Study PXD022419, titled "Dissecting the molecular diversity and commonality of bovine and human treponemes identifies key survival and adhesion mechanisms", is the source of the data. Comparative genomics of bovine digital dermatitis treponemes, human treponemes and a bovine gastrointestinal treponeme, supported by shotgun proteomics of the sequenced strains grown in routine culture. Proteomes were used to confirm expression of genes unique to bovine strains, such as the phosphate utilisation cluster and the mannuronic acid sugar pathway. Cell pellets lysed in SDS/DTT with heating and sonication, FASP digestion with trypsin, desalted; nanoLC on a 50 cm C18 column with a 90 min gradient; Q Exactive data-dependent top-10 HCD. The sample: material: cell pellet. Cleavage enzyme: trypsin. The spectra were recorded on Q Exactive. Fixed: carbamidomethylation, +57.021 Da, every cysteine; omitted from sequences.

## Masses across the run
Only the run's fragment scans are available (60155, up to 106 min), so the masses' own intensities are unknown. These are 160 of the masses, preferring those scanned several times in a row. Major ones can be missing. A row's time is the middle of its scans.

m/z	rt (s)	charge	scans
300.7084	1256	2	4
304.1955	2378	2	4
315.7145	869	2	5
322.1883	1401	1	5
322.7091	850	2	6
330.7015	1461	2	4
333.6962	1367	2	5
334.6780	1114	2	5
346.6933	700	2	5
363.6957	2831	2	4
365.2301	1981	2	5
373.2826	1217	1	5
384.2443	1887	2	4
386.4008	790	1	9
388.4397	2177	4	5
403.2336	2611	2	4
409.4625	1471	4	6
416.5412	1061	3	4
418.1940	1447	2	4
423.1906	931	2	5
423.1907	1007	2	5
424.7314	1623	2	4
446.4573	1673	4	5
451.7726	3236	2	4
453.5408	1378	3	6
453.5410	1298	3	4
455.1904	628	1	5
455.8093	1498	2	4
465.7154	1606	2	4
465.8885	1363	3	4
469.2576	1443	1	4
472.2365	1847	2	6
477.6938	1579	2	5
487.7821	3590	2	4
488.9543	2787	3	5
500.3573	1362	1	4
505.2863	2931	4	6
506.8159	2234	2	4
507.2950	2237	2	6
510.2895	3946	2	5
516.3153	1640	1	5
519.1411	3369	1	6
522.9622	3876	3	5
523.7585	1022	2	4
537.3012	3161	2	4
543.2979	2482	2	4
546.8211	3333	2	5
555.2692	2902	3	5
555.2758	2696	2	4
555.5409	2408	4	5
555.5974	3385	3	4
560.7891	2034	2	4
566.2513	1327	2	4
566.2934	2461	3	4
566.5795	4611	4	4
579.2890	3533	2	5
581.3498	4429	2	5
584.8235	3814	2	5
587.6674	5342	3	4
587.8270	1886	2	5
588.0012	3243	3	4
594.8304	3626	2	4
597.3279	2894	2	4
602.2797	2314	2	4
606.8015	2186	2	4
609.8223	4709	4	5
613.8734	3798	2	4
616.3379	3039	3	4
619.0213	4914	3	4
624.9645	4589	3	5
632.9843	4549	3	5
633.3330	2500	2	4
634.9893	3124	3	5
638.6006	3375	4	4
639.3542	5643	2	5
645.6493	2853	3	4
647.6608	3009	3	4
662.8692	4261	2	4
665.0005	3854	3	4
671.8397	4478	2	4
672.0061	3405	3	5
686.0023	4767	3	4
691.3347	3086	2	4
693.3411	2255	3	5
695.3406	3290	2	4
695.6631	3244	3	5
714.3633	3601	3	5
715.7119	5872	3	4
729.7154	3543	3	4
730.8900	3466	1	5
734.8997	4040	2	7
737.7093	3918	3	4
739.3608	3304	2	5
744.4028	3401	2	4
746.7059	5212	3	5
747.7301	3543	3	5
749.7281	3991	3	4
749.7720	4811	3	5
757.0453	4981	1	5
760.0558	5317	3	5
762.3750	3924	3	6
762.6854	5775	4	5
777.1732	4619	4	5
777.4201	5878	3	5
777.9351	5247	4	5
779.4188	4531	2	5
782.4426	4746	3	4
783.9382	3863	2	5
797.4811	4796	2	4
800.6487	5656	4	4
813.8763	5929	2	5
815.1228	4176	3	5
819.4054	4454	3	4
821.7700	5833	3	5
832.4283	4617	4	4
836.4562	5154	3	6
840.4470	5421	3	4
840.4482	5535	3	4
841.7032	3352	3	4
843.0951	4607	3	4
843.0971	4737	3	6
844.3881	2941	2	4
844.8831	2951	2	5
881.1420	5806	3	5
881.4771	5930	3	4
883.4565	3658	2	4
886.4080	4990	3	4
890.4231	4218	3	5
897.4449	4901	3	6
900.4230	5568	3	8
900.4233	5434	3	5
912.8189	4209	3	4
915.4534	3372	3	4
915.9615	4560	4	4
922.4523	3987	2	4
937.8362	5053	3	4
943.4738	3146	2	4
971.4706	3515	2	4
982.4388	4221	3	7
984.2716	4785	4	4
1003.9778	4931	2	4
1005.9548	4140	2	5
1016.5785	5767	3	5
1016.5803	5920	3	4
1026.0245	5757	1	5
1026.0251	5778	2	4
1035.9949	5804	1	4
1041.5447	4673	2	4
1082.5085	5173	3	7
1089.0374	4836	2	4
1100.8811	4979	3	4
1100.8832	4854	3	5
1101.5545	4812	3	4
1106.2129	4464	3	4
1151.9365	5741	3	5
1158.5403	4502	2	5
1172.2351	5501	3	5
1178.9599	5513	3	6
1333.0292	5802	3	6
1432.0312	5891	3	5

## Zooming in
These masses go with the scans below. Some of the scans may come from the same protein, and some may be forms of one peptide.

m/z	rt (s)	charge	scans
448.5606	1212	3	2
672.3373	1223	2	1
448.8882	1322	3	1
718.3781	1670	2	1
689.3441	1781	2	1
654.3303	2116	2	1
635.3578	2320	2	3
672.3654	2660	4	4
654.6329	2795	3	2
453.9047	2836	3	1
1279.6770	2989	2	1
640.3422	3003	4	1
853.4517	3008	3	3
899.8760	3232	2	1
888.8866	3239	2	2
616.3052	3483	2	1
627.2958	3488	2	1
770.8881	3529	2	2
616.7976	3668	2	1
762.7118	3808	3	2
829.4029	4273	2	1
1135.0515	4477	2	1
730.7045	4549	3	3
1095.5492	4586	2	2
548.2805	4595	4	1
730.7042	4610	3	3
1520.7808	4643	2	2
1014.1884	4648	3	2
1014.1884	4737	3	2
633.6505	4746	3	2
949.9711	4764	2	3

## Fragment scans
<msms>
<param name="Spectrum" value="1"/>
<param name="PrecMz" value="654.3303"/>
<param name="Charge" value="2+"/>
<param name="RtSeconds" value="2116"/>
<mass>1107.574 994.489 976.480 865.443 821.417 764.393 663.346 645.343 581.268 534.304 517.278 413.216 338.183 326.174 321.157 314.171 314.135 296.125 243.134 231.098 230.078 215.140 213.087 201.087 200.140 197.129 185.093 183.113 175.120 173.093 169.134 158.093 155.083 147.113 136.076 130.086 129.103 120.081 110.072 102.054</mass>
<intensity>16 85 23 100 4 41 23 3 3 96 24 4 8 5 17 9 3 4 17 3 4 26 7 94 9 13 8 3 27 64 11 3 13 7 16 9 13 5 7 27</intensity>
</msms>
Best match: AEIETTEPVYR (99%)
Source protein: Ig-like domain-containing protein (TPHV1_120073, A0A0B7GQT3, Treponema phagedenis)
Labelled peaks: Imm-E (102.05) | Imm-Y (136.08) | y_1-NH3 (158.09) | int(PV-CO) (169.13) | a_2 (173.09) | y_1 (175.12) | int(PV) (197.13) | b_2 (201.09) | int(ET-H2O) (213.09) | int(EI-CO) (215.14) | int(ET) (231.10) | int(EI) (243.13) | b_3 (314.17) | y_2-NH3 (321.16) | int(EPV) (326.17) | y_2 (338.18) | y_4-NH3 (517.28) | y_4 (534.30) | y_5-H2O (645.34) | y_5 (663.35) | y_6 (764.39) | y_7 (865.44) | y_8-H2O (976.48) | y_8 (994.49) | y_9 (1107.57)

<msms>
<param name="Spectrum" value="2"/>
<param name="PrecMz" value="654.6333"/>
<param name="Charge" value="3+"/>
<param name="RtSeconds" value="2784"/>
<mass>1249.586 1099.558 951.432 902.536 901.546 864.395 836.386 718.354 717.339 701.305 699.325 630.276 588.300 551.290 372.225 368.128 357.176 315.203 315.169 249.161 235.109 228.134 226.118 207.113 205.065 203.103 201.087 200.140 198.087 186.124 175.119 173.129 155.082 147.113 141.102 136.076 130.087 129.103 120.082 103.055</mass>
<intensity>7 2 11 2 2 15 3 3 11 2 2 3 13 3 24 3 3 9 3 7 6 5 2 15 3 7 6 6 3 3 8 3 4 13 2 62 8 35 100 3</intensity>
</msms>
Best match: GKEAEDAYFSFESEGPAK (99%)
Source protein: Ig-like domain-containing protein (TPHV1_120073, A0A0B7GQT3, Treponema phagedenis)
Labelled peaks: Imm-F (120.08) | y_1-H2O (129.10) | y_1-NH3 (130.09) | Imm-Y (136.08) | y_1 (147.11) | int(GP) (155.08) | b_2 (186.12) | y_2-H2O (200.14) | int(EA) (201.09) | int(AY-CO) (207.11) | int(GPA) (226.12) | int(AY) (235.11) | b_3 (315.17) | y_3 (315.20) | y_4 (372.23) | y_6 (588.30) | b_6 (630.28) | y_7-H2O (699.33) | b_7 (701.31) | y_7 (717.34) | y_9 (951.43)

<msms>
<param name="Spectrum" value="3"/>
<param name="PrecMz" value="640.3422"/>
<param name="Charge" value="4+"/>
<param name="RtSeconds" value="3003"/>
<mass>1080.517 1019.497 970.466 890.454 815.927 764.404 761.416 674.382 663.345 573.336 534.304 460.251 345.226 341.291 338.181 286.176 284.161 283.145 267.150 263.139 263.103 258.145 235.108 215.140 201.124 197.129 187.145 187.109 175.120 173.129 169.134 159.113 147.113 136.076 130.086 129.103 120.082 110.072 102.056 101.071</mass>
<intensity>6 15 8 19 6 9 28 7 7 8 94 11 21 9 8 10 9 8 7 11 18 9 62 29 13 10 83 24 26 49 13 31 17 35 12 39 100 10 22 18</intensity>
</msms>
Compared with scan 1, the neutral mass is about 1250.69 Da heavier. Shared peaks include scan 1's y_1, y_2, y_4, y_5 and y_6.
Best match: TLSVVVDNTPPKAEIETTEPVYR (90%)
Source protein: Ig-like domain-containing protein (TPHV1_120073, A0A0B7GQT3, Treponema phagedenis)
Labelled peaks: Imm-E (102.06) | Imm-Y (136.08) | y_1 (175.12) | a_2 (187.15) | b_2-H2O (197.13) | b_2 (215.14) | b_3-H2O (284.16) | int(SVV) (286.18) | y_2 (338.18) | y_4 (534.30) | y_5 (663.35) | y_6 (764.40)
Likely co-fragmented peptide: DFEESTIDGIR [z=2] - b_2 (263.10) | y_3 (345.23) | y_4 (460.25) | y_5 (573.34) | y_6 (674.38) | y_7 (761.42) | y_8 (890.45) | y_9 (1019.50)

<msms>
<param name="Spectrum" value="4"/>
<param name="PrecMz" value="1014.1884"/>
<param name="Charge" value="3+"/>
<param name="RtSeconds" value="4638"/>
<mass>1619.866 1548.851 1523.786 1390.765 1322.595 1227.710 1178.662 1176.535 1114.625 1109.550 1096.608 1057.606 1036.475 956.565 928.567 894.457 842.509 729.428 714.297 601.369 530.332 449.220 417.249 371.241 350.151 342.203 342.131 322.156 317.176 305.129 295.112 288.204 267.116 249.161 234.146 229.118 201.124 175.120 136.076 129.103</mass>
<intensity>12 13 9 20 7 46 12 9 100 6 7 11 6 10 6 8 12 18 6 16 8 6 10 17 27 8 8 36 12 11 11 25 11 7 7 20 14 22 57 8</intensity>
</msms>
Best match: WYVSASDNLTGAGVAGTYIGTNLQALELR (99%)
Source protein: Ig-like domain-containing protein (TPHV1_120073, A0A0B7GQT3, Treponema phagedenis)
Labelled peaks: Imm-Y (136.08) | y_1 (175.12) | y_2 (288.20) | a_2 (322.16) | b_2 (350.15) | y_3 (417.25) | b_3 (449.22) | y_4 (530.33) | y_5 (601.37) | y_6 (729.43) | y_7 (842.51) | y_8 (956.57) | b_9 (1036.48) | y_9 (1057.61) | y_10-H2O (1096.61) | y_10 (1114.63) | b_11-H2O (1176.54) | y_11 (1227.71) | b_13 (1322.60) | y_12 (1390.77) | y_14 (1548.85) | y_15 (1619.87)

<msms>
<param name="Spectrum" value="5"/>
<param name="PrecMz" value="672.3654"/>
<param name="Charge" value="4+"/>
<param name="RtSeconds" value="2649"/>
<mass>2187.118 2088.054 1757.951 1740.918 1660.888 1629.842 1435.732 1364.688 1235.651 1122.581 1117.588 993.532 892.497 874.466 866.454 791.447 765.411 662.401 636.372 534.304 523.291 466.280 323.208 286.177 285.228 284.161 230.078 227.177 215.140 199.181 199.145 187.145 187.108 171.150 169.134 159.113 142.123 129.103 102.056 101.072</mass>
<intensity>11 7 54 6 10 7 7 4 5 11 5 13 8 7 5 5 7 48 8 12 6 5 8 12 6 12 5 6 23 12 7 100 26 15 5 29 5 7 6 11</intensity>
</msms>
Relative to scan 3, the neutral mass is about 128.09 Da heavier. Shared peaks include that scan's b_2. Moved by the same mass: scan 3's y_2 to 466.28 (y_3 here), y_4 to 662.40 (y_5 here), y_5 to 791.45 (y_6 here), y_6 to 892.50 (y_7 here).
Best match: TLSVVVDNTPPKAEIETTEPVYRK (99%)
Source protein: Ig-like domain-containing protein (TPHV1_120073, A0A0B7GQT3, Treponema phagedenis)
Labelled peaks: Imm-E (102.06) | y_1-H2O (129.10) | int(SV-CO) (159.11) | int(VV-CO) (171.15) | int(SV) (187.11) | a_2 (187.15) | int(VV) (199.15) | b_2 (215.14) | int(DN) (230.08) | b_3-H2O (284.16) | int(SVV) (286.18) | int(PPK) (323.21) | y_3 (466.28) | int(PPKAE) (523.29) | int(PPKAEI) (636.37) | y_5 (662.40) | y_6 (791.45) | y_7-H2O (874.47) | y_7 (892.50) | y_8 (993.53) | y_9 (1122.58) | y_10 (1235.65) | y_11 (1364.69) | y_12 (1435.73) | y_14 (1660.89) | y_15-NH3 (1740.92) | y_15 (1757.95) | y_18 (2088.05) | y_19 (2187.12)

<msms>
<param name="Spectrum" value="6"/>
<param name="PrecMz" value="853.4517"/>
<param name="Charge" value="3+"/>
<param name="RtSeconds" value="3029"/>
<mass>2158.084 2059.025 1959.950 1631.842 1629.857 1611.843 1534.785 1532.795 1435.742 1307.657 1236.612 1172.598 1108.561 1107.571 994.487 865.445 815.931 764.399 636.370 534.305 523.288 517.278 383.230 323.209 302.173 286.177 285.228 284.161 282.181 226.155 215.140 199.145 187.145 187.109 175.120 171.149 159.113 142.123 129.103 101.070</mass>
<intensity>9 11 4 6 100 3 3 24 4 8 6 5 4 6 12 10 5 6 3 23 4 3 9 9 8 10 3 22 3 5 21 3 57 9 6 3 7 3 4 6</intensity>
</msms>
Same neutral mass as scan 3, in a different charge state and at about the same time. Shared peaks include that scan's b_2, y_1, y_4 and y_6.
Best match: TLSVVVDNTPPKAEIETTEPVYR (99%)
Source protein: Ig-like domain-containing protein (TPHV1_120073, A0A0B7GQT3, Treponema phagedenis)
Labelled peaks: int(SV-CO) (159.11) | int(VV-CO) (171.15) | y_1 (175.12) | int(SV) (187.11) | a_2 (187.15) | int(VV) (199.15) | b_2 (215.14) | int(PK) (226.16) | b_3-H2O (284.16) | int(SVV) (286.18) | b_3 (302.17) | int(PPK) (323.21) | b_4-H2O (383.23) | y_4-NH3 (517.28) | int(PPKAE) (523.29) | y_4 (534.31) | int(PPKAEI) (636.37) | y_6 (764.40) | y_7 (865.45) | y_8 (994.49) | y_9 (1107.57) | y_21²⁺ (1172.60) | y_10 (1236.61) | y_11 (1307.66) | y_12 (1435.74) | y_13 (1532.80) | y_14-H2O (1611.84) | y_14 (1629.86) | y_17 (1959.95) | y_18 (2059.03) | y_19 (2158.08)

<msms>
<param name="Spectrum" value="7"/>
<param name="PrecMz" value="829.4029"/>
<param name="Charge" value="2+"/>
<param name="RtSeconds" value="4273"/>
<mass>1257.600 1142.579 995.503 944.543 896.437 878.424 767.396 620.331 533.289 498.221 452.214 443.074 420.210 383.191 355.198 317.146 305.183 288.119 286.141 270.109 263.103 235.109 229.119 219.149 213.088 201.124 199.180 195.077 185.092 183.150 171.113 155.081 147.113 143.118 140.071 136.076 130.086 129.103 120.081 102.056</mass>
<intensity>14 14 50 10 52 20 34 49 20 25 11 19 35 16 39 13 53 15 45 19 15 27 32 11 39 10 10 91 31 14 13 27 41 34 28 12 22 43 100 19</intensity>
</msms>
Best match: ETGLDFVEFSLDGTK (99%)
Source protein: Ig-like domain-containing protein (TPHV1_120073, A0A0B7GQT3, Treponema phagedenis)
Labelled peaks: a_1 (102.06) | Imm-F (120.08) | y_1-H2O (129.10) | y_1-NH3 (130.09) | int(GL-CO) (143.12) | y_1 (147.11) | int(GL) (171.11) | int(SL) (201.12) | b_2-H2O (213.09) | int(LD) (229.12) | int(FS) (235.11) | int(DF) (263.10) | b_3-H2O (270.11) | int(GLD) (286.14) | b_3 (288.12) | y_3 (305.18) | b_4-H2O (383.19) | y_4 (420.21) | b_5-H2O (498.22) | y_5 (533.29) | y_6 (620.33) | y_7 (767.40) | y_8-H2O (878.42) | y_8 (896.44) | y_9 (995.50) | y_10 (1142.58) | y_11 (1257.60)

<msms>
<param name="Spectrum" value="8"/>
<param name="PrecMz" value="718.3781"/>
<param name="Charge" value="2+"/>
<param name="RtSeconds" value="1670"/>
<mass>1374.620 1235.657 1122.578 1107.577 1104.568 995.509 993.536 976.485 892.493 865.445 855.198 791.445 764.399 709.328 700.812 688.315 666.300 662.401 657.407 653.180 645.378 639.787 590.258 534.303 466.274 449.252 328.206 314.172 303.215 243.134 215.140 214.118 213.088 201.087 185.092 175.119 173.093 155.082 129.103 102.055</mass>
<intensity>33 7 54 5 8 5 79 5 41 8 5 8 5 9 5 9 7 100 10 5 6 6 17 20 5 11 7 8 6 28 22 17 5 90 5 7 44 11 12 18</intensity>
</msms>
Relative to scan 1, this peptide measures about 128.10 Da heavier. Recurring here: scan 1's b_2 and b_3. Moved by the same mass: that scan's y_1 to 303.22 (y_2 here), y_2 to 466.27 (y_3 here), y_4 to 662.40 (y_5 here), y_5 to 791.45 (y_6 here), y_6 to 892.49 (y_7 here).
Best match: AEIETTEPVYRK (99%)
Source protein: Ig-like domain-containing protein (TPHV1_120073, A0A0B7GQT3, Treponema phagedenis)
Labelled peaks: Imm-E (102.06) | y_1-H2O (129.10) | a_2 (173.09) | b_2 (201.09) | int(EI-CO) (215.14) | int(EI) (243.13) | y_2 (303.22) | b_3 (314.17) | y_3-NH3 (449.25) | y_3 (466.27) | y_5-NH3 (645.38) | y_5 (662.40) | y_6 (791.45) | y_7 (892.49) | y_8 (993.54) | y_9-H2O (1104.57) | y_9 (1122.58) | y_10 (1235.66)

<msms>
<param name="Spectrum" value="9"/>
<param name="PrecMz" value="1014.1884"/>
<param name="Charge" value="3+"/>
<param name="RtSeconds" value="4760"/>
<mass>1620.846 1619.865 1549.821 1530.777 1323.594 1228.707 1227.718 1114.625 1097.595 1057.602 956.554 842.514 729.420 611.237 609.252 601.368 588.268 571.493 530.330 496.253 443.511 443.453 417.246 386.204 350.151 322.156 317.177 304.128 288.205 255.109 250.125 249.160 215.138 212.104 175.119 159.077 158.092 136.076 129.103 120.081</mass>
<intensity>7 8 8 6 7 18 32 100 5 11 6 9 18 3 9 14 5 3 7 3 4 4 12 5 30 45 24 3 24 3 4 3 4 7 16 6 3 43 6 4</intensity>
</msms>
The same precursor as scan 4, but 2 min later. Shared peaks include scan 4's y_5, y_6, y_7, y_8, y_9, y_10, y_11 and y_15.
Best match: WYVSASDNLTGAGVAGTYIGTNLQALELR (90%)
Source protein: Ig-like domain-containing protein (TPHV1_120073, A0A0B7GQT3, Treponema phagedenis)
Labelled peaks: Imm-Y (136.08) | y_1-NH3 (158.09) | int(SA) (159.08) | y_1 (175.12) | int(LT) (215.14) | y_2 (288.21) | a_2 (322.16) | b_2 (350.15) | int(NLTG) (386.20) | y_3 (417.25) | y_4 (530.33) | y_5 (601.37) | y_6 (729.42) | y_7 (842.51) | y_8 (956.55) | y_9 (1057.60) | y_10-NH3 (1097.60) | y_10 (1114.63) | y_11 (1227.72) | y_15 (1619.87)

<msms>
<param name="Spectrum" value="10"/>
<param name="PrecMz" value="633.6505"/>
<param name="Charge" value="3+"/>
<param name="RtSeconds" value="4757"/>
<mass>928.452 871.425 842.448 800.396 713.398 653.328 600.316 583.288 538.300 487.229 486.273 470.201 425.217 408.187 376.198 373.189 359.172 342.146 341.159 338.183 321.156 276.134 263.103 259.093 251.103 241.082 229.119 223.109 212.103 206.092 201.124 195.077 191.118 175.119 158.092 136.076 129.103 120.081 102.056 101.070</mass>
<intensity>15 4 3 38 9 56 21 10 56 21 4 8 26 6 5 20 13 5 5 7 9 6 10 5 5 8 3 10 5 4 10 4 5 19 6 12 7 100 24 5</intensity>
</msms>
Best match: NPFQILEEGAFDISYR (99%)
Source protein: Ig-like domain-containing protein (TPHV1_120073, A0A0B7GQT3, Treponema phagedenis)
Labelled peaks: Imm-Q (101.07) | Imm-E (102.06) | Imm-F (120.08) | Imm-Y (136.08) | y_1-NH3 (158.09) | y_1 (175.12) | b_2-NH3 (195.08) | int(IS) (201.12) | b_2 (212.10) | int(SY-CO) (223.11) | int(DI) (229.12) | int(EE-H2O) (241.08) | int(SY) (251.10) | int(EE) (259.09) | int(FD) (263.10) | int(FQ) (276.13) | y_2-NH3 (321.16) | y_2 (338.18) | b_3-H2O (341.16) | b_3-NH3 (342.15) | b_3 (359.17) | int(PFQ) (373.19) | y_3-NH3 (408.19) | y_3 (425.22) | b_4-NH3 (470.20) | int(PFQI) (486.27) | b_4 (487.23) | y_4 (538.30) | b_5-NH3 (583.29) | b_5 (600.32) | y_5 (653.33) | b_6 (713.40) | y_6 (800.40) | b_7 (842.45) | y_7 (871.43) | y_8 (928.45)

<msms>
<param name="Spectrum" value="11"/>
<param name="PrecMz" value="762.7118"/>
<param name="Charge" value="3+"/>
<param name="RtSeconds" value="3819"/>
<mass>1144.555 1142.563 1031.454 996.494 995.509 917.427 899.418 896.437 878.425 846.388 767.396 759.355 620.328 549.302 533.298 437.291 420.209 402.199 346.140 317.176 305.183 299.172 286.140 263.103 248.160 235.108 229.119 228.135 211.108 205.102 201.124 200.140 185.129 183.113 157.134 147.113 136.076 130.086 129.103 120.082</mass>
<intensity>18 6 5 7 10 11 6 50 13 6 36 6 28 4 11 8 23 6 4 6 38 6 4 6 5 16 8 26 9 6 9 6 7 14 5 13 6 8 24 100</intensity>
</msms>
Relative to scan 7, the neutral mass is about 628.32 Da heavier. The peaks in common include scan 7's y_3, y_4, y_5, y_6, y_7, y_8, y_9 and y_10.
Best match: LNASDKETGLDFVEFSLDGTK (99%)
Source protein: Ig-like domain-containing protein (TPHV1_120073, A0A0B7GQT3, Treponema phagedenis)
Labelled peaks: Imm-F (120.08) | y_1-H2O (129.10) | y_1-NH3 (130.09) | y_1 (147.11) | int(SL-H2O) (183.11) | a_2 (200.14) | int(SL) (201.12) | b_2-NH3 (211.11) | b_2 (228.14) | int(LD) (229.12) | int(FS) (235.11) | y_2 (248.16) | int(DF) (263.10) | int(GLD) (286.14) | b_3 (299.17) | y_3 (305.18) | y_4-H2O (402.20) | y_4 (420.21) | y_5 (533.30) | y_6 (620.33) | y_7 (767.40) | y_8-H2O (878.43) | y_8 (896.44) | b_9-NH3 (899.42) | y_9 (995.51) | y_10 (1142.56) | b_11 (1144.56)

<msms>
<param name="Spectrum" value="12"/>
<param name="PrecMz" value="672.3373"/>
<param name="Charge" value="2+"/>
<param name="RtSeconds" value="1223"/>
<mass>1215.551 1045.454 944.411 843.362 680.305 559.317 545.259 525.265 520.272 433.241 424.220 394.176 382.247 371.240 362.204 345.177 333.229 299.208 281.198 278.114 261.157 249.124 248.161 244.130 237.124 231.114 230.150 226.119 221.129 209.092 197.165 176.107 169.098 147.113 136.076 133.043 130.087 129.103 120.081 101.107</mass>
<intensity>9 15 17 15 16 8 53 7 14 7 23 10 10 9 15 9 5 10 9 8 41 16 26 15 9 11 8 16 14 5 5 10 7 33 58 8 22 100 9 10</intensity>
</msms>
Best match: KGLTTYCSANTK (99%)
Source protein: Ig-like domain-containing protein (TPHV1_120073, A0A0B7GQT3, Treponema phagedenis)
Labelled peaks: a_1 (101.11) | y_1-H2O (129.10) | y_1-NH3 (130.09) | Imm-C(cam) (133.04) | Imm-Y (136.08) | y_1 (147.11) | b_2-NH3 (169.10) | y_2-H2O (230.15) | y_2 (248.16) | b_3-H2O (281.20) | b_3 (299.21) | y_3-NH3 (345.18) | y_3 (362.20) | b_4-H2O (382.25) | y_4 (433.24) | y_5 (520.27) | y_6 (680.31) | y_7 (843.36) | y_8 (944.41) | y_9 (1045.45) | y_11 (1215.55)

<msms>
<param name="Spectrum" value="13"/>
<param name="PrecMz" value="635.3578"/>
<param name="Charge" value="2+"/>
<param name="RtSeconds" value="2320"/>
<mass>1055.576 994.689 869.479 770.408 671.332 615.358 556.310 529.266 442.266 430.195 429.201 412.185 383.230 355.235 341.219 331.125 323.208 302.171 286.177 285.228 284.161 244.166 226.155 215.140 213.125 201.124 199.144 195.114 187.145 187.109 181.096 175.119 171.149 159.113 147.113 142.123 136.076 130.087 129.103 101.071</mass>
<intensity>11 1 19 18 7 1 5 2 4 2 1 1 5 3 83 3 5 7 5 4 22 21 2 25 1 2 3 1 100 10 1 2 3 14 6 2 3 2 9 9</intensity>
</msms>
Compared with scan 6, the neutral mass is about 1288.63 Da lighter. Shared peaks include scan 6's b_2 and b_3. Shifted by that mass: that scan's y_12 to 147.11 (y_1 here), y_13 to 244.17 (y_2 here), y_14 to 341.22 (y_3 here), y_17 to 671.33 (y_6 here), y_18 to 770.41 (y_7 here).
Best match: TLSVVVDNTPPK (99%)
Source protein: Ig-like domain-containing protein (TPHV1_120073, A0A0B7GQT3, Treponema phagedenis)
Labelled peaks: y_1-H2O (129.10) | y_1-NH3 (130.09) | y_1 (147.11) | int(SV-CO) (159.11) | int(VV-CO) (171.15) | int(SV) (187.11) | a_2 (187.15) | int(PP) (195.11) | int(VV) (199.14) | int(LS) (201.12) | b_2 (215.14) | y_2-H2O (226.16) | y_2 (244.17) | b_3-H2O (284.16) | int(SVV) (286.18) | b_3 (302.17) | y_3-H2O (323.21) | int(DNT) (331.13) | y_3 (341.22) | b_4-H2O (383.23) | int(VDNT) (430.20) | y_4 (442.27) | y_5 (556.31) | y_6 (671.33) | y_7 (770.41) | y_8 (869.48) | y_10 (1055.58)

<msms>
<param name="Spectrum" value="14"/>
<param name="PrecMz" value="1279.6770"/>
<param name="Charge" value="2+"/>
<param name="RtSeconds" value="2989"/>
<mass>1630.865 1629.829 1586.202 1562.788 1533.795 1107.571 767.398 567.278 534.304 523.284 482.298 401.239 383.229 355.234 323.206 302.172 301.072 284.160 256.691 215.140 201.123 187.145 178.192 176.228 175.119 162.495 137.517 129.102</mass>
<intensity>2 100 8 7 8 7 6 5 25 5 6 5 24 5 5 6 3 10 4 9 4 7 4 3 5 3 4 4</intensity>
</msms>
The same neutral mass as scan 3, in a different charge state and at about the same time. Recurring here: scan 3's b_2, y_1 and y_4.
Best match: TLSVVVDNTPPKAEIETTEPVYR (90%)
Source protein: Ig-like domain-containing protein (TPHV1_120073, A0A0B7GQT3, Treponema phagedenis)
Labelled peaks: y_1 (175.12) | a_2 (187.15) | int(LS) (201.12) | b_2 (215.14) | b_3-H2O (284.16) | b_3 (302.17) | int(PPK) (323.21) | b_4-H2O (383.23) | b_4 (401.24) | b_5-H2O (482.30) | int(PPKAE) (523.28) | y_4 (534.30) | y_9 (1107.57)

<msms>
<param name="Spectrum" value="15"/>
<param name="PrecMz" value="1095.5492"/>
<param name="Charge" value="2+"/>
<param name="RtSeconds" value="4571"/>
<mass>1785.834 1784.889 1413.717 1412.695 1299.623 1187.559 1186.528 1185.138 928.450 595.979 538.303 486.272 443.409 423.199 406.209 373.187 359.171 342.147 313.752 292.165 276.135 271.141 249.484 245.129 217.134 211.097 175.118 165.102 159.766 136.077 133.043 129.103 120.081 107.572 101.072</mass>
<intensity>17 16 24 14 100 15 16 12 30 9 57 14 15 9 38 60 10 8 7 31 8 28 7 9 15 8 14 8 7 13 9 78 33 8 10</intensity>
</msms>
Relative to scan 10, the neutral mass is about 291.15 Da heavier. The peaks in common include that scan's y_1, y_4 and y_8.
Best match: YKNPFQILEEGAFDISYR (90%)
Source protein: Ig-like domain-containing protein (TPHV1_120073, A0A0B7GQT3, Treponema phagedenis)
Labelled peaks: Imm-Q (101.07) | Imm-F (120.08) | Imm-Y (136.08) | y_1 (175.12) | int(PF-CO) (217.13) | int(PF) (245.13) | int(FQ) (276.14) | b_2 (292.17) | int(NPF) (359.17) | int(PFQ) (373.19) | b_3 (406.21) | int(PFQI) (486.27) | y_4 (538.30) | y_8 (928.45) | y_10 (1186.53) | y_11 (1299.62) | y_12 (1412.70) | y_15 (1784.89)

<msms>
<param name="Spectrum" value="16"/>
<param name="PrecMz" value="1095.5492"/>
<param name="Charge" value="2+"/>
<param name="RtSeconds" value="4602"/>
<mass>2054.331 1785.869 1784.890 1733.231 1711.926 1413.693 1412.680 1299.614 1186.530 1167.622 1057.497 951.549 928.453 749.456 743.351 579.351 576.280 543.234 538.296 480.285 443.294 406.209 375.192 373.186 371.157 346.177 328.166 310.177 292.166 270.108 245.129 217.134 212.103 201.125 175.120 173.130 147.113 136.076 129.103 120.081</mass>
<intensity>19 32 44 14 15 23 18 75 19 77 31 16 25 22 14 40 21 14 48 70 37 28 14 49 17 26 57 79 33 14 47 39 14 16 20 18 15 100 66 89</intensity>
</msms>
Same precursor as scan 15. Shared peaks include that scan's b_3, y_1, y_4, y_8, y_10, y_11, y_12 and y_15.
Best match: YKNPFQILEEGAFDISYR (99%)
Source protein: Ig-like domain-containing protein (TPHV1_120073, A0A0B7GQT3, Treponema phagedenis)
Labelled peaks: Imm-F (120.08) | Imm-Y (136.08) | y_1 (175.12) | b_2 (292.17) | int(PFQ) (373.19) | b_3 (406.21) | y_4 (538.30) | y_8 (928.45) | y_9 (1057.50) | y_10 (1186.53) | y_11 (1299.61) | y_12 (1412.68) | y_12 isotope (1413.69) | y_15 (1784.89)

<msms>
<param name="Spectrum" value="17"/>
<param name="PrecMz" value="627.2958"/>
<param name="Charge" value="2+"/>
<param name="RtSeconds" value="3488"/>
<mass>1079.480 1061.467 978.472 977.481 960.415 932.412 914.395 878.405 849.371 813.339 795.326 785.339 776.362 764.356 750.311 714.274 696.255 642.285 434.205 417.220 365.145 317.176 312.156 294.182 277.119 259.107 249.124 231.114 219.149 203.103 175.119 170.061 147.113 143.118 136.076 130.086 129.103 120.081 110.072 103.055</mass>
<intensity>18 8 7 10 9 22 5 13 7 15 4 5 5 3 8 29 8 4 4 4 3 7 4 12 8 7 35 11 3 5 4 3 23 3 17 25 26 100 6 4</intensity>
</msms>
Best match: EFVNSDVFFK, carrying a sodium ion in place of a proton (+21.982 Da) at an undetermined site (90%)
Source protein: Ig-like domain-containing protein (TPHV1_120073, A0A0B7GQT3, Treponema phagedenis)
Labelled peaks: Imm-F (120.08) | y_1-H2O (129.10) | y_1-NH3 (130.09) | y_1 (147.11) | a_2 (249.12) | b_2-H2O (259.11) | b_2 (277.12) | y_2 (294.18) | b_6-H2O (696.26) | b_6 (714.27) | y_6 (764.36) | b_7-H2O (795.33) | b_7 (813.34) | y_7 (878.41) | a_8 (932.41) | b_8 (960.42) | y_8 (977.48)

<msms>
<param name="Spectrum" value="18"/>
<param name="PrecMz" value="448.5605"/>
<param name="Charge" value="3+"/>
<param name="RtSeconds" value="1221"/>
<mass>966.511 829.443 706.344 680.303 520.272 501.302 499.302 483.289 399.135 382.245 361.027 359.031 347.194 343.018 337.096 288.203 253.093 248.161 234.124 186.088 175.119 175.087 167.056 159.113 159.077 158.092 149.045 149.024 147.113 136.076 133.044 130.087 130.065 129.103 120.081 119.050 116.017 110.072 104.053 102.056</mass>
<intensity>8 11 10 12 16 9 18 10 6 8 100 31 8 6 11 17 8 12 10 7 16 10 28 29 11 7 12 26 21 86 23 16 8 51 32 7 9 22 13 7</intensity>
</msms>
Same neutral mass as scan 12, at another charge and at about the same time. The peaks in common include scan 12's y_1, y_2, y_5 and y_6.
Best match: KGLTTYCSANTK (90%)
Source protein: Ig-like domain-containing protein (TPHV1_120073, A0A0B7GQT3, Treponema phagedenis)
Labelled peaks: y_1-H2O (129.10) | y_1-NH3 (130.09) | Imm-C(cam) (133.04) | Imm-Y (136.08) | y_1 (147.11) | y_2 (248.16) | b_4-H2O (382.25) | b_5-H2O (483.29) | b_5 (501.30) | y_5 (520.27) | y_6 (680.30)

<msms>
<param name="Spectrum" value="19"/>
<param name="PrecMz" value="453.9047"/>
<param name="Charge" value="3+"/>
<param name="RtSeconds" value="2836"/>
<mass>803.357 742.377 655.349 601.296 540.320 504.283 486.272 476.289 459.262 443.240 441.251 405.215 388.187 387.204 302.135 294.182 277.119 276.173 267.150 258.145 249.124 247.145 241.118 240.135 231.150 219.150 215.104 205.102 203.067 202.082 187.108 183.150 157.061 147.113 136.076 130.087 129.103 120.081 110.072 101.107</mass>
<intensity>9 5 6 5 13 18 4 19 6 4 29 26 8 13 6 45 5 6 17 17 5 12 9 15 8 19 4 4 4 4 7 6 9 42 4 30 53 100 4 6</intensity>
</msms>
Best match: KEFVNSDVFFK (99%)
Source protein: Ig-like domain-containing protein (TPHV1_120073, A0A0B7GQT3, Treponema phagedenis)
Labelled peaks: a_1 (101.11) | Imm-F (120.08) | y_1-H2O (129.10) | y_1-NH3 (130.09) | y_1 (147.11) | int(DV-CO) (187.11) | int(NS) (202.08) | int(SD) (203.07) | int(DV) (215.10) | int(FV-CO) (219.15) | b_2-H2O (240.14) | b_2-NH3 (241.12) | int(FV) (247.15) | int(EF-CO) (249.12) | b_2 (258.15) | y_2-H2O (276.17) | int(EF) (277.12) | y_2 (294.18) | int(SDV) (302.14) | b_3-H2O (387.20) | b_3-NH3 (388.19) | b_3 (405.22) | y_3 (441.25) | a_4 (476.29) | b_4-H2O (486.27) | b_4 (504.28) | y_4 (540.32) | b_5-NH3 (601.30) | y_5 (655.35) | y_6 (742.38) | b_7-NH3 (803.36)

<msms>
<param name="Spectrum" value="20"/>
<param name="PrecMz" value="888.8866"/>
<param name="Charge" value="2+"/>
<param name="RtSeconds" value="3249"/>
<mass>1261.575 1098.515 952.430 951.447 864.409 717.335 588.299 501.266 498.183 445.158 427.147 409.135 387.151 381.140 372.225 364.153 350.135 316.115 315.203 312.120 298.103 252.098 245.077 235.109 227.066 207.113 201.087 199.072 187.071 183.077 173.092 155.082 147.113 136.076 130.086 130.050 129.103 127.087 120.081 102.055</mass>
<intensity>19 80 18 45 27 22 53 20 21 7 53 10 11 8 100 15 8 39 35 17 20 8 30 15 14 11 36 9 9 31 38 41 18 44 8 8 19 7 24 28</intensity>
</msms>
Relative to scan 2, this peptide measures about 185.12 Da lighter. Recurring here: that scan's y_1, y_3, y_4, y_6 and y_9. Moved by the same mass: that scan's b_6 to 445.16 (b_4 here).
Best match: EAEDAYFSFESEGPAK (99%)
Source protein: Ig-like domain-containing protein (TPHV1_120073, A0A0B7GQT3, Treponema phagedenis)
Labelled peaks: a_1 (102.06) | Imm-F (120.08) | int(GP-CO) (127.09) | y_1-H2O (129.10) | y_1-NH3 (130.09) | Imm-Y (136.08) | y_1 (147.11) | int(GP) (155.08) | a_2 (173.09) | b_2-H2O (183.08) | int(DA) (187.07) | b_2 (201.09) | int(AY-CO) (207.11) | int(ED-H2O) (227.07) | int(AY) (235.11) | int(ED) (245.08) | int(AED-H2O) (298.10) | b_3-H2O (312.12) | y_3 (315.20) | int(AED) (316.12) | int(DAY) (350.14) | int(SFE) (364.15) | y_4 (372.23) | int(AEDA) (387.15) | b_4-H2O (427.15) | b_4 (445.16) | b_5-H2O (498.18) | y_5 (501.27) | y_6 (588.30) | y_8 (864.41) | y_9 (951.45) | y_10 (1098.52) | y_11 (1261.58)

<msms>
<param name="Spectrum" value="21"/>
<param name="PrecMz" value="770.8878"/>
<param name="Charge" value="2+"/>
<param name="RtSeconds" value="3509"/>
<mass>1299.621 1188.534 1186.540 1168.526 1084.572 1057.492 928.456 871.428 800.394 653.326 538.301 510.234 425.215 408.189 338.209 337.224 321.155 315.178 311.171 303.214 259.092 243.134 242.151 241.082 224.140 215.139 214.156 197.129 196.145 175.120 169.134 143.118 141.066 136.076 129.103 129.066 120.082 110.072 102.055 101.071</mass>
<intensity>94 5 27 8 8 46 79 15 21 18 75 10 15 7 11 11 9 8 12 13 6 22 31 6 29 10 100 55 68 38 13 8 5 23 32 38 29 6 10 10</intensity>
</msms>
Compared with scan 10, the neutral mass is about 358.17 Da lighter. The peaks in common include scan 10's y_1, y_3, y_4, y_5, y_6, y_7 and y_8. Moved by the same mass: that scan's b_5 to 242.15 (b_2 here).
Best match: QILEEGAFDISYR (99%)
Source protein: Ig-like domain-containing protein (TPHV1_120073, A0A0B7GQT3, Treponema phagedenis)
Labelled peaks: a_1 (101.07) | Imm-E (102.06) | Imm-F (120.08) | int(GA) (129.07) | Imm-Y (136.08) | y_1 (175.12) | a_2 (214.16) | int(LE-CO) (215.14) | b_2-H2O (224.14) | int(EE-H2O) (241.08) | b_2 (242.15) | int(LE) (243.13) | int(EE) (259.09) | y_2-NH3 (321.16) | b_3-H2O (337.22) | b_3-NH3 (338.21) | y_3-NH3 (408.19) | y_3 (425.22) | y_4 (538.30) | y_5 (653.33) | y_6 (800.39) | y_7 (871.43) | y_8 (928.46) | y_9 (1057.49) | y_10-H2O (1168.53) | y_10 (1186.54) | y_11 (1299.62)

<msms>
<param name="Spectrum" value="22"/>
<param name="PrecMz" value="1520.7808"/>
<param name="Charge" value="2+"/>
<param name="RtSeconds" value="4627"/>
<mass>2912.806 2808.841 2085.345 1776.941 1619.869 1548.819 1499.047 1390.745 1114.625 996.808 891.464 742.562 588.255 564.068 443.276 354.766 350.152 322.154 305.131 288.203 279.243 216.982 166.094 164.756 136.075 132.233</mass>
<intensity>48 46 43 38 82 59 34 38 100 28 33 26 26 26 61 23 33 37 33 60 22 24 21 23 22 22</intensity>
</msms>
The same neutral mass as scan 4, in a different charge state and at about the same time. The peaks in common include scan 4's b_2, y_2, y_10, y_12, y_14 and y_15.
Best match: WYVSASDNLTGAGVAGTYIGTNLQALELR (60%); else anything else (40%)
Source protein: Ig-like domain-containing protein (TPHV1_120073, A0A0B7GQT3, Treponema phagedenis), if the peptide is right
Labelled peaks: Imm-Y (136.08) | y_2 (288.20) | a_2 (322.15) | b_2 (350.15) | y_10 (1114.63) | y_12 (1390.75) | y_14 (1548.82) | y_15 (1619.87)

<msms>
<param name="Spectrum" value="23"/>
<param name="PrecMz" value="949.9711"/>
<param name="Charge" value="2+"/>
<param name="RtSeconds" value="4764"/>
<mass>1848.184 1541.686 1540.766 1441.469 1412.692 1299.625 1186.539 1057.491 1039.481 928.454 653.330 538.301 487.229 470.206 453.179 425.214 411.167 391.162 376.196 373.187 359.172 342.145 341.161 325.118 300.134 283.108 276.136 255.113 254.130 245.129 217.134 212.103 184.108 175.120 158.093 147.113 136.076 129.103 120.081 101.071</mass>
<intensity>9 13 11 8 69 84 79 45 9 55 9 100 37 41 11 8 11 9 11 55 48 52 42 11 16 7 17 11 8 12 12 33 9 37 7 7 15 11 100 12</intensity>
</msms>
The same neutral mass as scan 10, at another charge and at about the same time. Shared peaks include scan 10's b_2, b_3, b_4, y_1, y_3, y_4, y_5 and y_8.
Best match: NPFQILEEGAFDISYR (99%)
Source protein: Ig-like domain-containing protein (TPHV1_120073, A0A0B7GQT3, Treponema phagedenis)
Labelled peaks: Imm-Q (101.07) | Imm-F (120.08) | Imm-Y (136.08) | y_1-NH3 (158.09) | y_1 (175.12) | a_2 (184.11) | b_2 (212.10) | int(PF-CO) (217.13) | int(PF) (245.13) | int(FQ) (276.14) | b_3-H2O (341.16) | b_3-NH3 (342.15) | b_3 (359.17) | int(PFQ) (373.19) | int(GAFD) (391.16) | y_3 (425.21) | b_4-NH3 (470.21) | b_4 (487.23) | y_4 (538.30) | y_5 (653.33) | y_8 (928.45) | y_9-H2O (1039.48) | y_9 (1057.49) | y_10 (1186.54) | y_11 (1299.63) | y_12 (1412.69) | y_13 (1540.77)

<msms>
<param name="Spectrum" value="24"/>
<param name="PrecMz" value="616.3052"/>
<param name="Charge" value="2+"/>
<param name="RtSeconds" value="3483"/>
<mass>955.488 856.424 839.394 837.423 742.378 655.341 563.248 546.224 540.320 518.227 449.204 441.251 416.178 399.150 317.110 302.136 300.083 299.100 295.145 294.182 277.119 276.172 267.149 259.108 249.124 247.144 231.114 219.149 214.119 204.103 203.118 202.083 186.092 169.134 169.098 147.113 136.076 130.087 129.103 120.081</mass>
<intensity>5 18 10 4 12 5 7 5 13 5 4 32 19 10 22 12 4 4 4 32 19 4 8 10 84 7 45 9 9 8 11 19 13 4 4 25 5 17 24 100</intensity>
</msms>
Against scan 17, this peptide measures about 21.98 Da lighter. Shared peaks include that scan's b_2, y_1 and y_2. Moved by the same mass: that scan's y_6 to 742.38, y_7 to 856.42, y_8 to 955.49.
Best match: EFVNSDVFFK (99%)
Source protein: Ig-like domain-containing protein (TPHV1_120073, A0A0B7GQT3, Treponema phagedenis)
Labelled peaks: Imm-F (120.08) | y_1-H2O (129.10) | y_1-NH3 (130.09) | y_1 (147.11) | int(NS) (202.08) | int(VN) (214.12) | int(FV-CO) (219.15) | int(FV) (247.14) | a_2 (249.12) | b_2-H2O (259.11) | int(FF-CO) (267.15) | y_2-H2O (276.17) | b_2 (277.12) | y_2 (294.18) | int(FF) (295.15) | int(NSD-H2O) (299.10) | int(SDV) (302.14) | int(NSD) (317.11) | int(VNSD) (416.18) | y_3 (441.25) | int(SDVF) (449.20) | y_4 (540.32) | y_5 (655.34) | y_6 (742.38) | y_7-NH3 (839.39) | y_7 (856.42) | y_8 (955.49)

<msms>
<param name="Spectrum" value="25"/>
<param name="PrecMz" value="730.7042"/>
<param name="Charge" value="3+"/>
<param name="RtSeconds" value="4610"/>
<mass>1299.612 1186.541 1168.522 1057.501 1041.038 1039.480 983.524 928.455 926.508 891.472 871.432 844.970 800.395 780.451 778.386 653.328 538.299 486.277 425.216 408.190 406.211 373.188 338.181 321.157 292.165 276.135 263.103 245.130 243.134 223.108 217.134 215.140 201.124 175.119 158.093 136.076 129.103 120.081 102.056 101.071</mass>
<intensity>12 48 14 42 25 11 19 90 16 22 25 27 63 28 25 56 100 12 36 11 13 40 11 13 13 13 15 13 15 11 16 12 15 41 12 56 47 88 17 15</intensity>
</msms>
The same neutral mass as scan 15, in a different charge state. The peaks in common include scan 15's b_2, b_3, y_1, y_4, y_8, y_10 and y_11.
Best match: YKNPFQILEEGAFDISYR (99%)
Source protein: Ig-like domain-containing protein (TPHV1_120073, A0A0B7GQT3, Treponema phagedenis)
Labelled peaks: Imm-Q (101.07) | Imm-E (102.06) | Imm-F (120.08) | Imm-Y (136.08) | y_1-NH3 (158.09) | y_1 (175.12) | int(IS) (201.12) | int(PF-CO) (217.13) | b_4-H2O²⁺ (243.13) | int(PF) (245.13) | int(FD) (263.10) | int(FQ) (276.14) | b_2 (292.17) | y_2-NH3 (321.16) | y_2 (338.18) | int(PFQ) (373.19) | b_3 (406.21) | y_3-NH3 (408.19) | y_3 (425.22) | y_4 (538.30) | y_5 (653.33) | b_6 (778.39) | y_6 (800.40) | y_7 (871.43) | b_7 (891.47) | y_8 (928.46) | y_9-H2O (1039.48) | y_9 (1057.50) | y_10-H2O (1168.52) | y_10 (1186.54) | y_11 (1299.61)

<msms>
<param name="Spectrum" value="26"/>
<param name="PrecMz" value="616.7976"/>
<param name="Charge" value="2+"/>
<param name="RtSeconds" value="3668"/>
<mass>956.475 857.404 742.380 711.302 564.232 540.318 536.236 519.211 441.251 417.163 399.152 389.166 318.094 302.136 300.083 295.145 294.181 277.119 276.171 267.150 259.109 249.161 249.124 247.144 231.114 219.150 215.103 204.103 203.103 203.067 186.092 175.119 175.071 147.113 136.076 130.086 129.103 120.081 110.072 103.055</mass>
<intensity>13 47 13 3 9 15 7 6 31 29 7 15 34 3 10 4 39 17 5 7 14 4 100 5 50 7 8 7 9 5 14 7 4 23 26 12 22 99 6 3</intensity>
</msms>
Compared with scan 24, the neutral mass is about 0.98 Da heavier. Shared peaks include scan 24's b_2, y_1, y_2, y_3, y_4 and y_6. Moved by the same mass: that scan's y_7 to 857.40, y_8 to 956.48.
Best match: EFVN[Deamidated]SDVFFK (99%)
Source protein: Ig-like domain-containing protein (TPHV1_120073, A0A0B7GQT3, Treponema phagedenis)
Labelled peaks: Imm-F (120.08) | y_1-H2O (129.10) | y_1-NH3 (130.09) | y_1 (147.11) | int(N[Deamidated]S-CO) (175.07) | int(N[Deamidated]S) (203.07) | int(VN[Deamidated]) (215.10) | int(FV-CO) (219.15) | int(FV) (247.14) | a_2 (249.12) | b_2-H2O (259.11) | int(FF-CO) (267.15) | y_2-H2O (276.17) | b_2 (277.12) | y_2 (294.18) | int(FF) (295.15) | int(N[Deamidated]SD-H2O) (300.08) | int(VN[Deamidated]S) (302.14) | int(N[Deamidated]SD) (318.09) | int(VN[Deamidated]SD) (417.16) | y_3 (441.25) | y_4 (540.32) | y_6 (742.38) | y_7 (857.40) | y_8 (956.48)

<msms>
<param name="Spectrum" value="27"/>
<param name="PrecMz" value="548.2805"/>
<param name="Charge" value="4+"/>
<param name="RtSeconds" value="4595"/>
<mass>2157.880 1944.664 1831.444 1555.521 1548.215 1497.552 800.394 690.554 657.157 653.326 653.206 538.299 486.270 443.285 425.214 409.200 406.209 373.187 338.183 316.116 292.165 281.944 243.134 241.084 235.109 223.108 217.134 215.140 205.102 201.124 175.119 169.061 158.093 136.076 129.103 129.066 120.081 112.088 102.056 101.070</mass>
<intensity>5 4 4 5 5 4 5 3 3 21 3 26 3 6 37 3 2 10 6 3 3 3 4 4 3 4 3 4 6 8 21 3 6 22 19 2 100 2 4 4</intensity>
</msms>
The same neutral mass as scan 25, in a different charge state and at about the same time. Recurring here: scan 25's b_2, b_3, y_1, y_2, y_3, y_4, y_5 and y_6.
Best match: YKNPFQILEEGAFDISYR (90%)
Source protein: Ig-like domain-containing protein (TPHV1_120073, A0A0B7GQT3, Treponema phagedenis)
Labelled peaks: Imm-Q (101.07) | Imm-E (102.06) | Imm-R-NH3 (112.09) | Imm-F (120.08) | int(GA) (129.07) | Imm-Y (136.08) | y_1-NH3 (158.09) | y_1 (175.12) | int(IS) (201.12) | int(LE-CO) (215.14) | int(LE) (243.13) | b_2 (292.17) | int(EEG) (316.12) | y_2 (338.18) | int(PFQ) (373.19) | b_3 (406.21) | y_3 (425.21) | int(PFQI) (486.27) | y_4 (538.30) | y_5 (653.33) | y_6 (800.39)

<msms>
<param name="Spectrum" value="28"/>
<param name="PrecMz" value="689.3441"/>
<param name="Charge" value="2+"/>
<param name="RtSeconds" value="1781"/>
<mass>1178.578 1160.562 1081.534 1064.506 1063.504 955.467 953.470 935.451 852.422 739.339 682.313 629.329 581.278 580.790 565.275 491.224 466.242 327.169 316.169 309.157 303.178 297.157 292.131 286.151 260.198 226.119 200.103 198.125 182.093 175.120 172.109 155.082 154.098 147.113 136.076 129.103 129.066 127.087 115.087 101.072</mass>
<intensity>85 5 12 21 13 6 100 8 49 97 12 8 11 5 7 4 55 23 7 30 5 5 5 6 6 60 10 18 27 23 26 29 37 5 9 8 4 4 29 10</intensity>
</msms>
Best match: QAPQTIGTDYQR (99%)
Source protein: Ig-like domain-containing protein (TPHV1_120073, A0A0B7GQT3, Treponema phagedenis)
Labelled peaks: a_1 (101.07) | Imm-Y (136.08) | a_2 (172.11) | y_1 (175.12) | b_2-H2O (182.09) | int(PQ-CO) (198.13) | b_2 (200.10) | int(PQ) (226.12) | y_2-NH3 (286.15) | int(YQ) (292.13) | b_3 (297.16) | y_2 (303.18) | int(PQT-H2O) (309.16) | int(PQT) (327.17) | y_3 (466.24) | y_10-H2O²⁺ (580.79) | y_5 (682.31) | y_6 (739.34) | y_7 (852.42) | y_8-H2O (935.45) | y_8 (953.47) | y_9-NH3 (1064.51) | y_9 (1081.53) | y_10-H2O (1160.56) | y_10 (1178.58)

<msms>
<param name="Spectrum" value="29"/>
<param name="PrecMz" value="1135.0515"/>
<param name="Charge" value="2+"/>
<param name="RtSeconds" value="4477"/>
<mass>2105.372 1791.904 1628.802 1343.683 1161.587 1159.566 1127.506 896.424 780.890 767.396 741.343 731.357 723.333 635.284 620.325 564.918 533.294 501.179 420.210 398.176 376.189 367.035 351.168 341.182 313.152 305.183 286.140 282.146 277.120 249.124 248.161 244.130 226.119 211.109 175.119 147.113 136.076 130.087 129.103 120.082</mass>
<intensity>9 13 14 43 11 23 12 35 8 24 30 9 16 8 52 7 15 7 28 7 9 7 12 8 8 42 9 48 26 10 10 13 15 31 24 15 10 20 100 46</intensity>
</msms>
Relative to scan 11, this peptide measures about 17.03 Da lighter. Shared peaks include scan 11's y_1, y_2, y_3, y_4, y_5, y_6 and y_7. Shifted by that mass: scan 11's b_2 to 211.11, b_3 to 282.15.
Best match: LN[Ammonia-loss]ASDKETGLDFVEFSLDGTK (75%); else anything else (25%)
Source protein: Ig-like domain-containing protein (TPHV1_120073, A0A0B7GQT3, Treponema phagedenis), if the peptide is right
Labelled peaks: Imm-F (120.08) | y_1-H2O (129.10) | y_1-NH3 (130.09) | y_1 (147.11) | b_2 (211.11) | int(DK) (244.13) | y_2 (248.16) | int(EF-CO) (249.12) | int(EF) (277.12) | b_3 (282.15) | int(GLD) (286.14) | y_3 (305.18) | b_4-H2O (351.17) | int(LDF) (376.19) | y_4 (420.21) | y_5 (533.29) | y_6 (620.33) | b_7-H2O (723.33) | b_7 (741.34) | y_7 (767.40)

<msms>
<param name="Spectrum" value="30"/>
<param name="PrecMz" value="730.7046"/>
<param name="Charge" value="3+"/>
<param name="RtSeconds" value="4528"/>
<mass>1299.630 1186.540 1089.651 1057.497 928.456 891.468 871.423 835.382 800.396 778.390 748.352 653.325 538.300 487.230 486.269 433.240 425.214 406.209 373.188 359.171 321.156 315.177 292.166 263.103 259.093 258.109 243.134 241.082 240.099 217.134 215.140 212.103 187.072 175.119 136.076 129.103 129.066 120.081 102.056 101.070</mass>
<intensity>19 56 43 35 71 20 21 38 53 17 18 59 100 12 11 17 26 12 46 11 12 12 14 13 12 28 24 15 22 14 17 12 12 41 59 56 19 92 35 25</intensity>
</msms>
The same neutral mass as scan 27, in a different charge state. Shared peaks include that scan's b_2, b_3, y_1, y_3, y_4, y_5 and y_6.
Best match: YKNPFQILEEGAFDISYR (99%)
Source protein: Ig-like domain-containing protein (TPHV1_120073, A0A0B7GQT3, Treponema phagedenis)
Labelled peaks: Imm-Q (101.07) | Imm-E (102.06) | Imm-F (120.08) | int(GA) (129.07) | Imm-Y (136.08) | y_1 (175.12) | int(EG) (187.07) | int(NP) (212.10) | int(LE-CO) (215.14) | int(EGA-H2O) (240.10) | int(EE-H2O) (241.08) | int(LE) (243.13) | int(EGA) (258.11) | int(EE) (259.09) | int(FD) (263.10) | b_2 (292.17) | y_2-NH3 (321.16) | int(NPF) (359.17) | int(PFQ) (373.19) | b_3 (406.21) | y_3 (425.21) | int(PFQI) (486.27) | int(NPFQ) (487.23) | y_4 (538.30) | y_5 (653.33) | b_6 (778.39) | y_6 (800.40) | b_7 (891.47) | y_8 (928.46) | y_9 (1057.50) | y_10 (1186.54) | y_11 (1299.63)

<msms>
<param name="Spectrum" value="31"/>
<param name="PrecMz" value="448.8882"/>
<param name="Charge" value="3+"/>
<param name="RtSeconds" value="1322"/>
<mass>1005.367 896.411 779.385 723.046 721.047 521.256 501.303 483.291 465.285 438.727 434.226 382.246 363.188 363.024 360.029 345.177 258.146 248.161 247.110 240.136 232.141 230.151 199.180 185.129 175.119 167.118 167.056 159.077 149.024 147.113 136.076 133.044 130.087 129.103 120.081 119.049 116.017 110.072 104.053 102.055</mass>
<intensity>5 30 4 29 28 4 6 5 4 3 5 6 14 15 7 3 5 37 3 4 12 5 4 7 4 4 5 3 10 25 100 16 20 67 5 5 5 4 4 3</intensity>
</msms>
Relative to scan 12, this peptide measures about 0.98 Da heavier. Shared peaks include scan 12's y_1 and y_2. Moved by the same mass: scan 12's y_3 to 363.19, y_4 to 434.23, y_5 to 521.26.
Best match: KGLTTYCSAN[Deamidated]TK (99%)
Source protein: Ig-like domain-containing protein (TPHV1_120073, A0A0B7GQT3, Treponema phagedenis)
Labelled peaks: y_1-H2O (129.10) | y_1-NH3 (130.09) | Imm-C(cam) (133.04) | Imm-Y (136.08) | y_1 (147.11) | int(SA) (159.08) | y_2-H2O (230.15) | y_2 (248.16) | y_3-H2O (345.18) | y_3 (363.19) | b_4-H2O (382.25) | y_4 (434.23) | b_5-H2O (483.29) | b_5 (501.30) | y_5 (521.26)

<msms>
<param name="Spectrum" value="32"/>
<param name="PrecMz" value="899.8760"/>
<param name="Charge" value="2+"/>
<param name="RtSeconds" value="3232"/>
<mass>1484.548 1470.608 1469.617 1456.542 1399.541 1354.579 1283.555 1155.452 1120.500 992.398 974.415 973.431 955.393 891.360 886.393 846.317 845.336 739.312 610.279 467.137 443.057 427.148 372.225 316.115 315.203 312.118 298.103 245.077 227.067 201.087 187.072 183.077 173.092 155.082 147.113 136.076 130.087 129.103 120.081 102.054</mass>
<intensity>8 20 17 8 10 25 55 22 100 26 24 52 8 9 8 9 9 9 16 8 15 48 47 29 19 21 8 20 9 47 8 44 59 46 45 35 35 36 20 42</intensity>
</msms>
Relative to scan 20, the neutral mass is about 21.98 Da heavier. Recurring here: scan 20's b_2, y_1, y_3 and y_4. Shifted by that mass: scan 20's y_8 to 886.39, y_9 to 973.43, y_10 to 1120.50, y_11 to 1283.56.
Best match: EAEDAYFSFESEGPAK + a sodium ion in place of a proton (+21.982 Da) (site open) (90%)
Source protein: Ig-like domain-containing protein (TPHV1_120073, A0A0B7GQT3, Treponema phagedenis)
Labelled peaks: a_1 (102.05) | Imm-F (120.08) | y_1-H2O (129.10) | y_1-NH3 (130.09) | Imm-Y (136.08) | y_1 (147.11) | int(GP) (155.08) | a_2 (173.09) | b_2-H2O (183.08) | int(DA) (187.07) | b_2 (201.09) | int(ED-H2O) (227.07) | int(ED) (245.08) | int(AED-H2O) (298.10) | b_3-H2O (312.12) | y_3 (315.20) | int(AED) (316.12) | y_4 (372.23) | b_4-H2O (427.15) | y_8 (886.39) | precursor-NH3²⁺ (891.36) | y_9 (973.43) | y_10 (1120.50) | y_11 (1283.56) | y_12 (1354.58) | y_13 (1469.62) | y_13 isotope (1470.61) | b_13 (1484.55)

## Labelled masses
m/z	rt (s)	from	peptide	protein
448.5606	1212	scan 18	KGLTTYCSANTK	Ig-like domain-containing protein (A0A0B7GQT3)
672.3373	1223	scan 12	KGLTTYCSANTK	Ig-like domain-containing protein (A0A0B7GQT3)
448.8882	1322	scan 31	KGLTTYCSAN[Deamidated]TK	Ig-like domain-containing protein (A0A0B7GQT3)
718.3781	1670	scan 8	AEIETTEPVYRK	Ig-like domain-containing protein (A0A0B7GQT3)
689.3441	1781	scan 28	QAPQTIGTDYQR	Ig-like domain-containing protein (A0A0B7GQT3)
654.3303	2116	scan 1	AEIETTEPVYR	Ig-like domain-containing protein (A0A0B7GQT3)
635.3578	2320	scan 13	TLSVVVDNTPPK	Ig-like domain-containing protein (A0A0B7GQT3)
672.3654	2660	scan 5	TLSVVVDNTPPKAEIETTEPVYRK	Ig-like domain-containing protein (A0A0B7GQT3)
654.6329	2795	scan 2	GKEAEDAYFSFESEGPAK	Ig-like domain-containing protein (A0A0B7GQT3)
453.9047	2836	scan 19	KEFVNSDVFFK	Ig-like domain-containing protein (A0A0B7GQT3)
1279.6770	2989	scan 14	TLSVVVDNTPPKAEIETTEPVYR	Ig-like domain-containing protein (A0A0B7GQT3)
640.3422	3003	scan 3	TLSVVVDNTPPKAEIETTEPVYR	Ig-like domain-containing protein (A0A0B7GQT3)
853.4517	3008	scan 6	TLSVVVDNTPPKAEIETTEPVYR	Ig-like domain-containing protein (A0A0B7GQT3)
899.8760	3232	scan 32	EAEDAYFSFESEGPAK, carrying a sodium ion in place of a proton (+21.982 Da) at an undetermined site	Ig-like domain-containing protein (A0A0B7GQT3)
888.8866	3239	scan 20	EAEDAYFSFESEGPAK	Ig-like domain-containing protein (A0A0B7GQT3)
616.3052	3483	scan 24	EFVNSDVFFK	Ig-like domain-containing protein (A0A0B7GQT3)
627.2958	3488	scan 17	EFVNSDVFFK, carrying a sodium ion in place of a proton (+21.982 Da) at an undetermined site	Ig-like domain-containing protein (A0A0B7GQT3)
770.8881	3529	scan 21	QILEEGAFDISYR	Ig-like domain-containing protein (A0A0B7GQT3)
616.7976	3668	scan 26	EFVN[Deamidated]SDVFFK	Ig-like domain-containing protein (A0A0B7GQT3)
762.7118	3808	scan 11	LNASDKETGLDFVEFSLDGTK	Ig-like domain-containing protein (A0A0B7GQT3)
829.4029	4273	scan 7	ETGLDFVEFSLDGTK	Ig-like domain-containing protein (A0A0B7GQT3)
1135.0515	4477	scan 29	LN[Ammonia-loss]ASDKETGLDFVEFSLDGTK (uncertain)	Ig-like domain-containing protein (A0A0B7GQT3), if the peptide is right
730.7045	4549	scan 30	YKNPFQILEEGAFDISYR	Ig-like domain-containing protein (A0A0B7GQT3)
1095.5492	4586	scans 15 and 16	YKNPFQILEEGAFDISYR	Ig-like domain-containing protein (A0A0B7GQT3)
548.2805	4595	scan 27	YKNPFQILEEGAFDISYR	Ig-like domain-containing protein (A0A0B7GQT3)
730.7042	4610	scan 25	YKNPFQILEEGAFDISYR	Ig-like domain-containing protein (A0A0B7GQT3)
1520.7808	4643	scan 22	WYVSASDNLTGAGVAGTYIGTNLQALELR (uncertain)	Ig-like domain-containing protein (A0A0B7GQT3), if the peptide is right
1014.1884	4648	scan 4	WYVSASDNLTGAGVAGTYIGTNLQALELR	Ig-like domain-containing protein (A0A0B7GQT3)
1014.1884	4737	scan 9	WYVSASDNLTGAGVAGTYIGTNLQALELR	Ig-like domain-containing protein (A0A0B7GQT3)
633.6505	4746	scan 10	NPFQILEEGAFDISYR	Ig-like domain-containing protein (A0A0B7GQT3)
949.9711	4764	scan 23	NPFQILEEGAFDISYR	Ig-like domain-containing protein (A0A0B7GQT3)

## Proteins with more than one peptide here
- Scans 1, 2, 3, 4, 5, 6, 7, 8, 9, 10, 11, 12, 13, 14, 15, 16, 17, 18, 19, 20, 21, 23, 24, 25, 26, 27, 28, 30, 31 and 32: 17 peptides of Ig-like domain-containing protein (TPHV1_120073, A0A0B7GQT3, Treponema phagedenis). These scans cover residues 21-32, 42-73, 77-94, 107-170 and 173-190 of its 392 residues. Scans 22 and 29 may belong here too.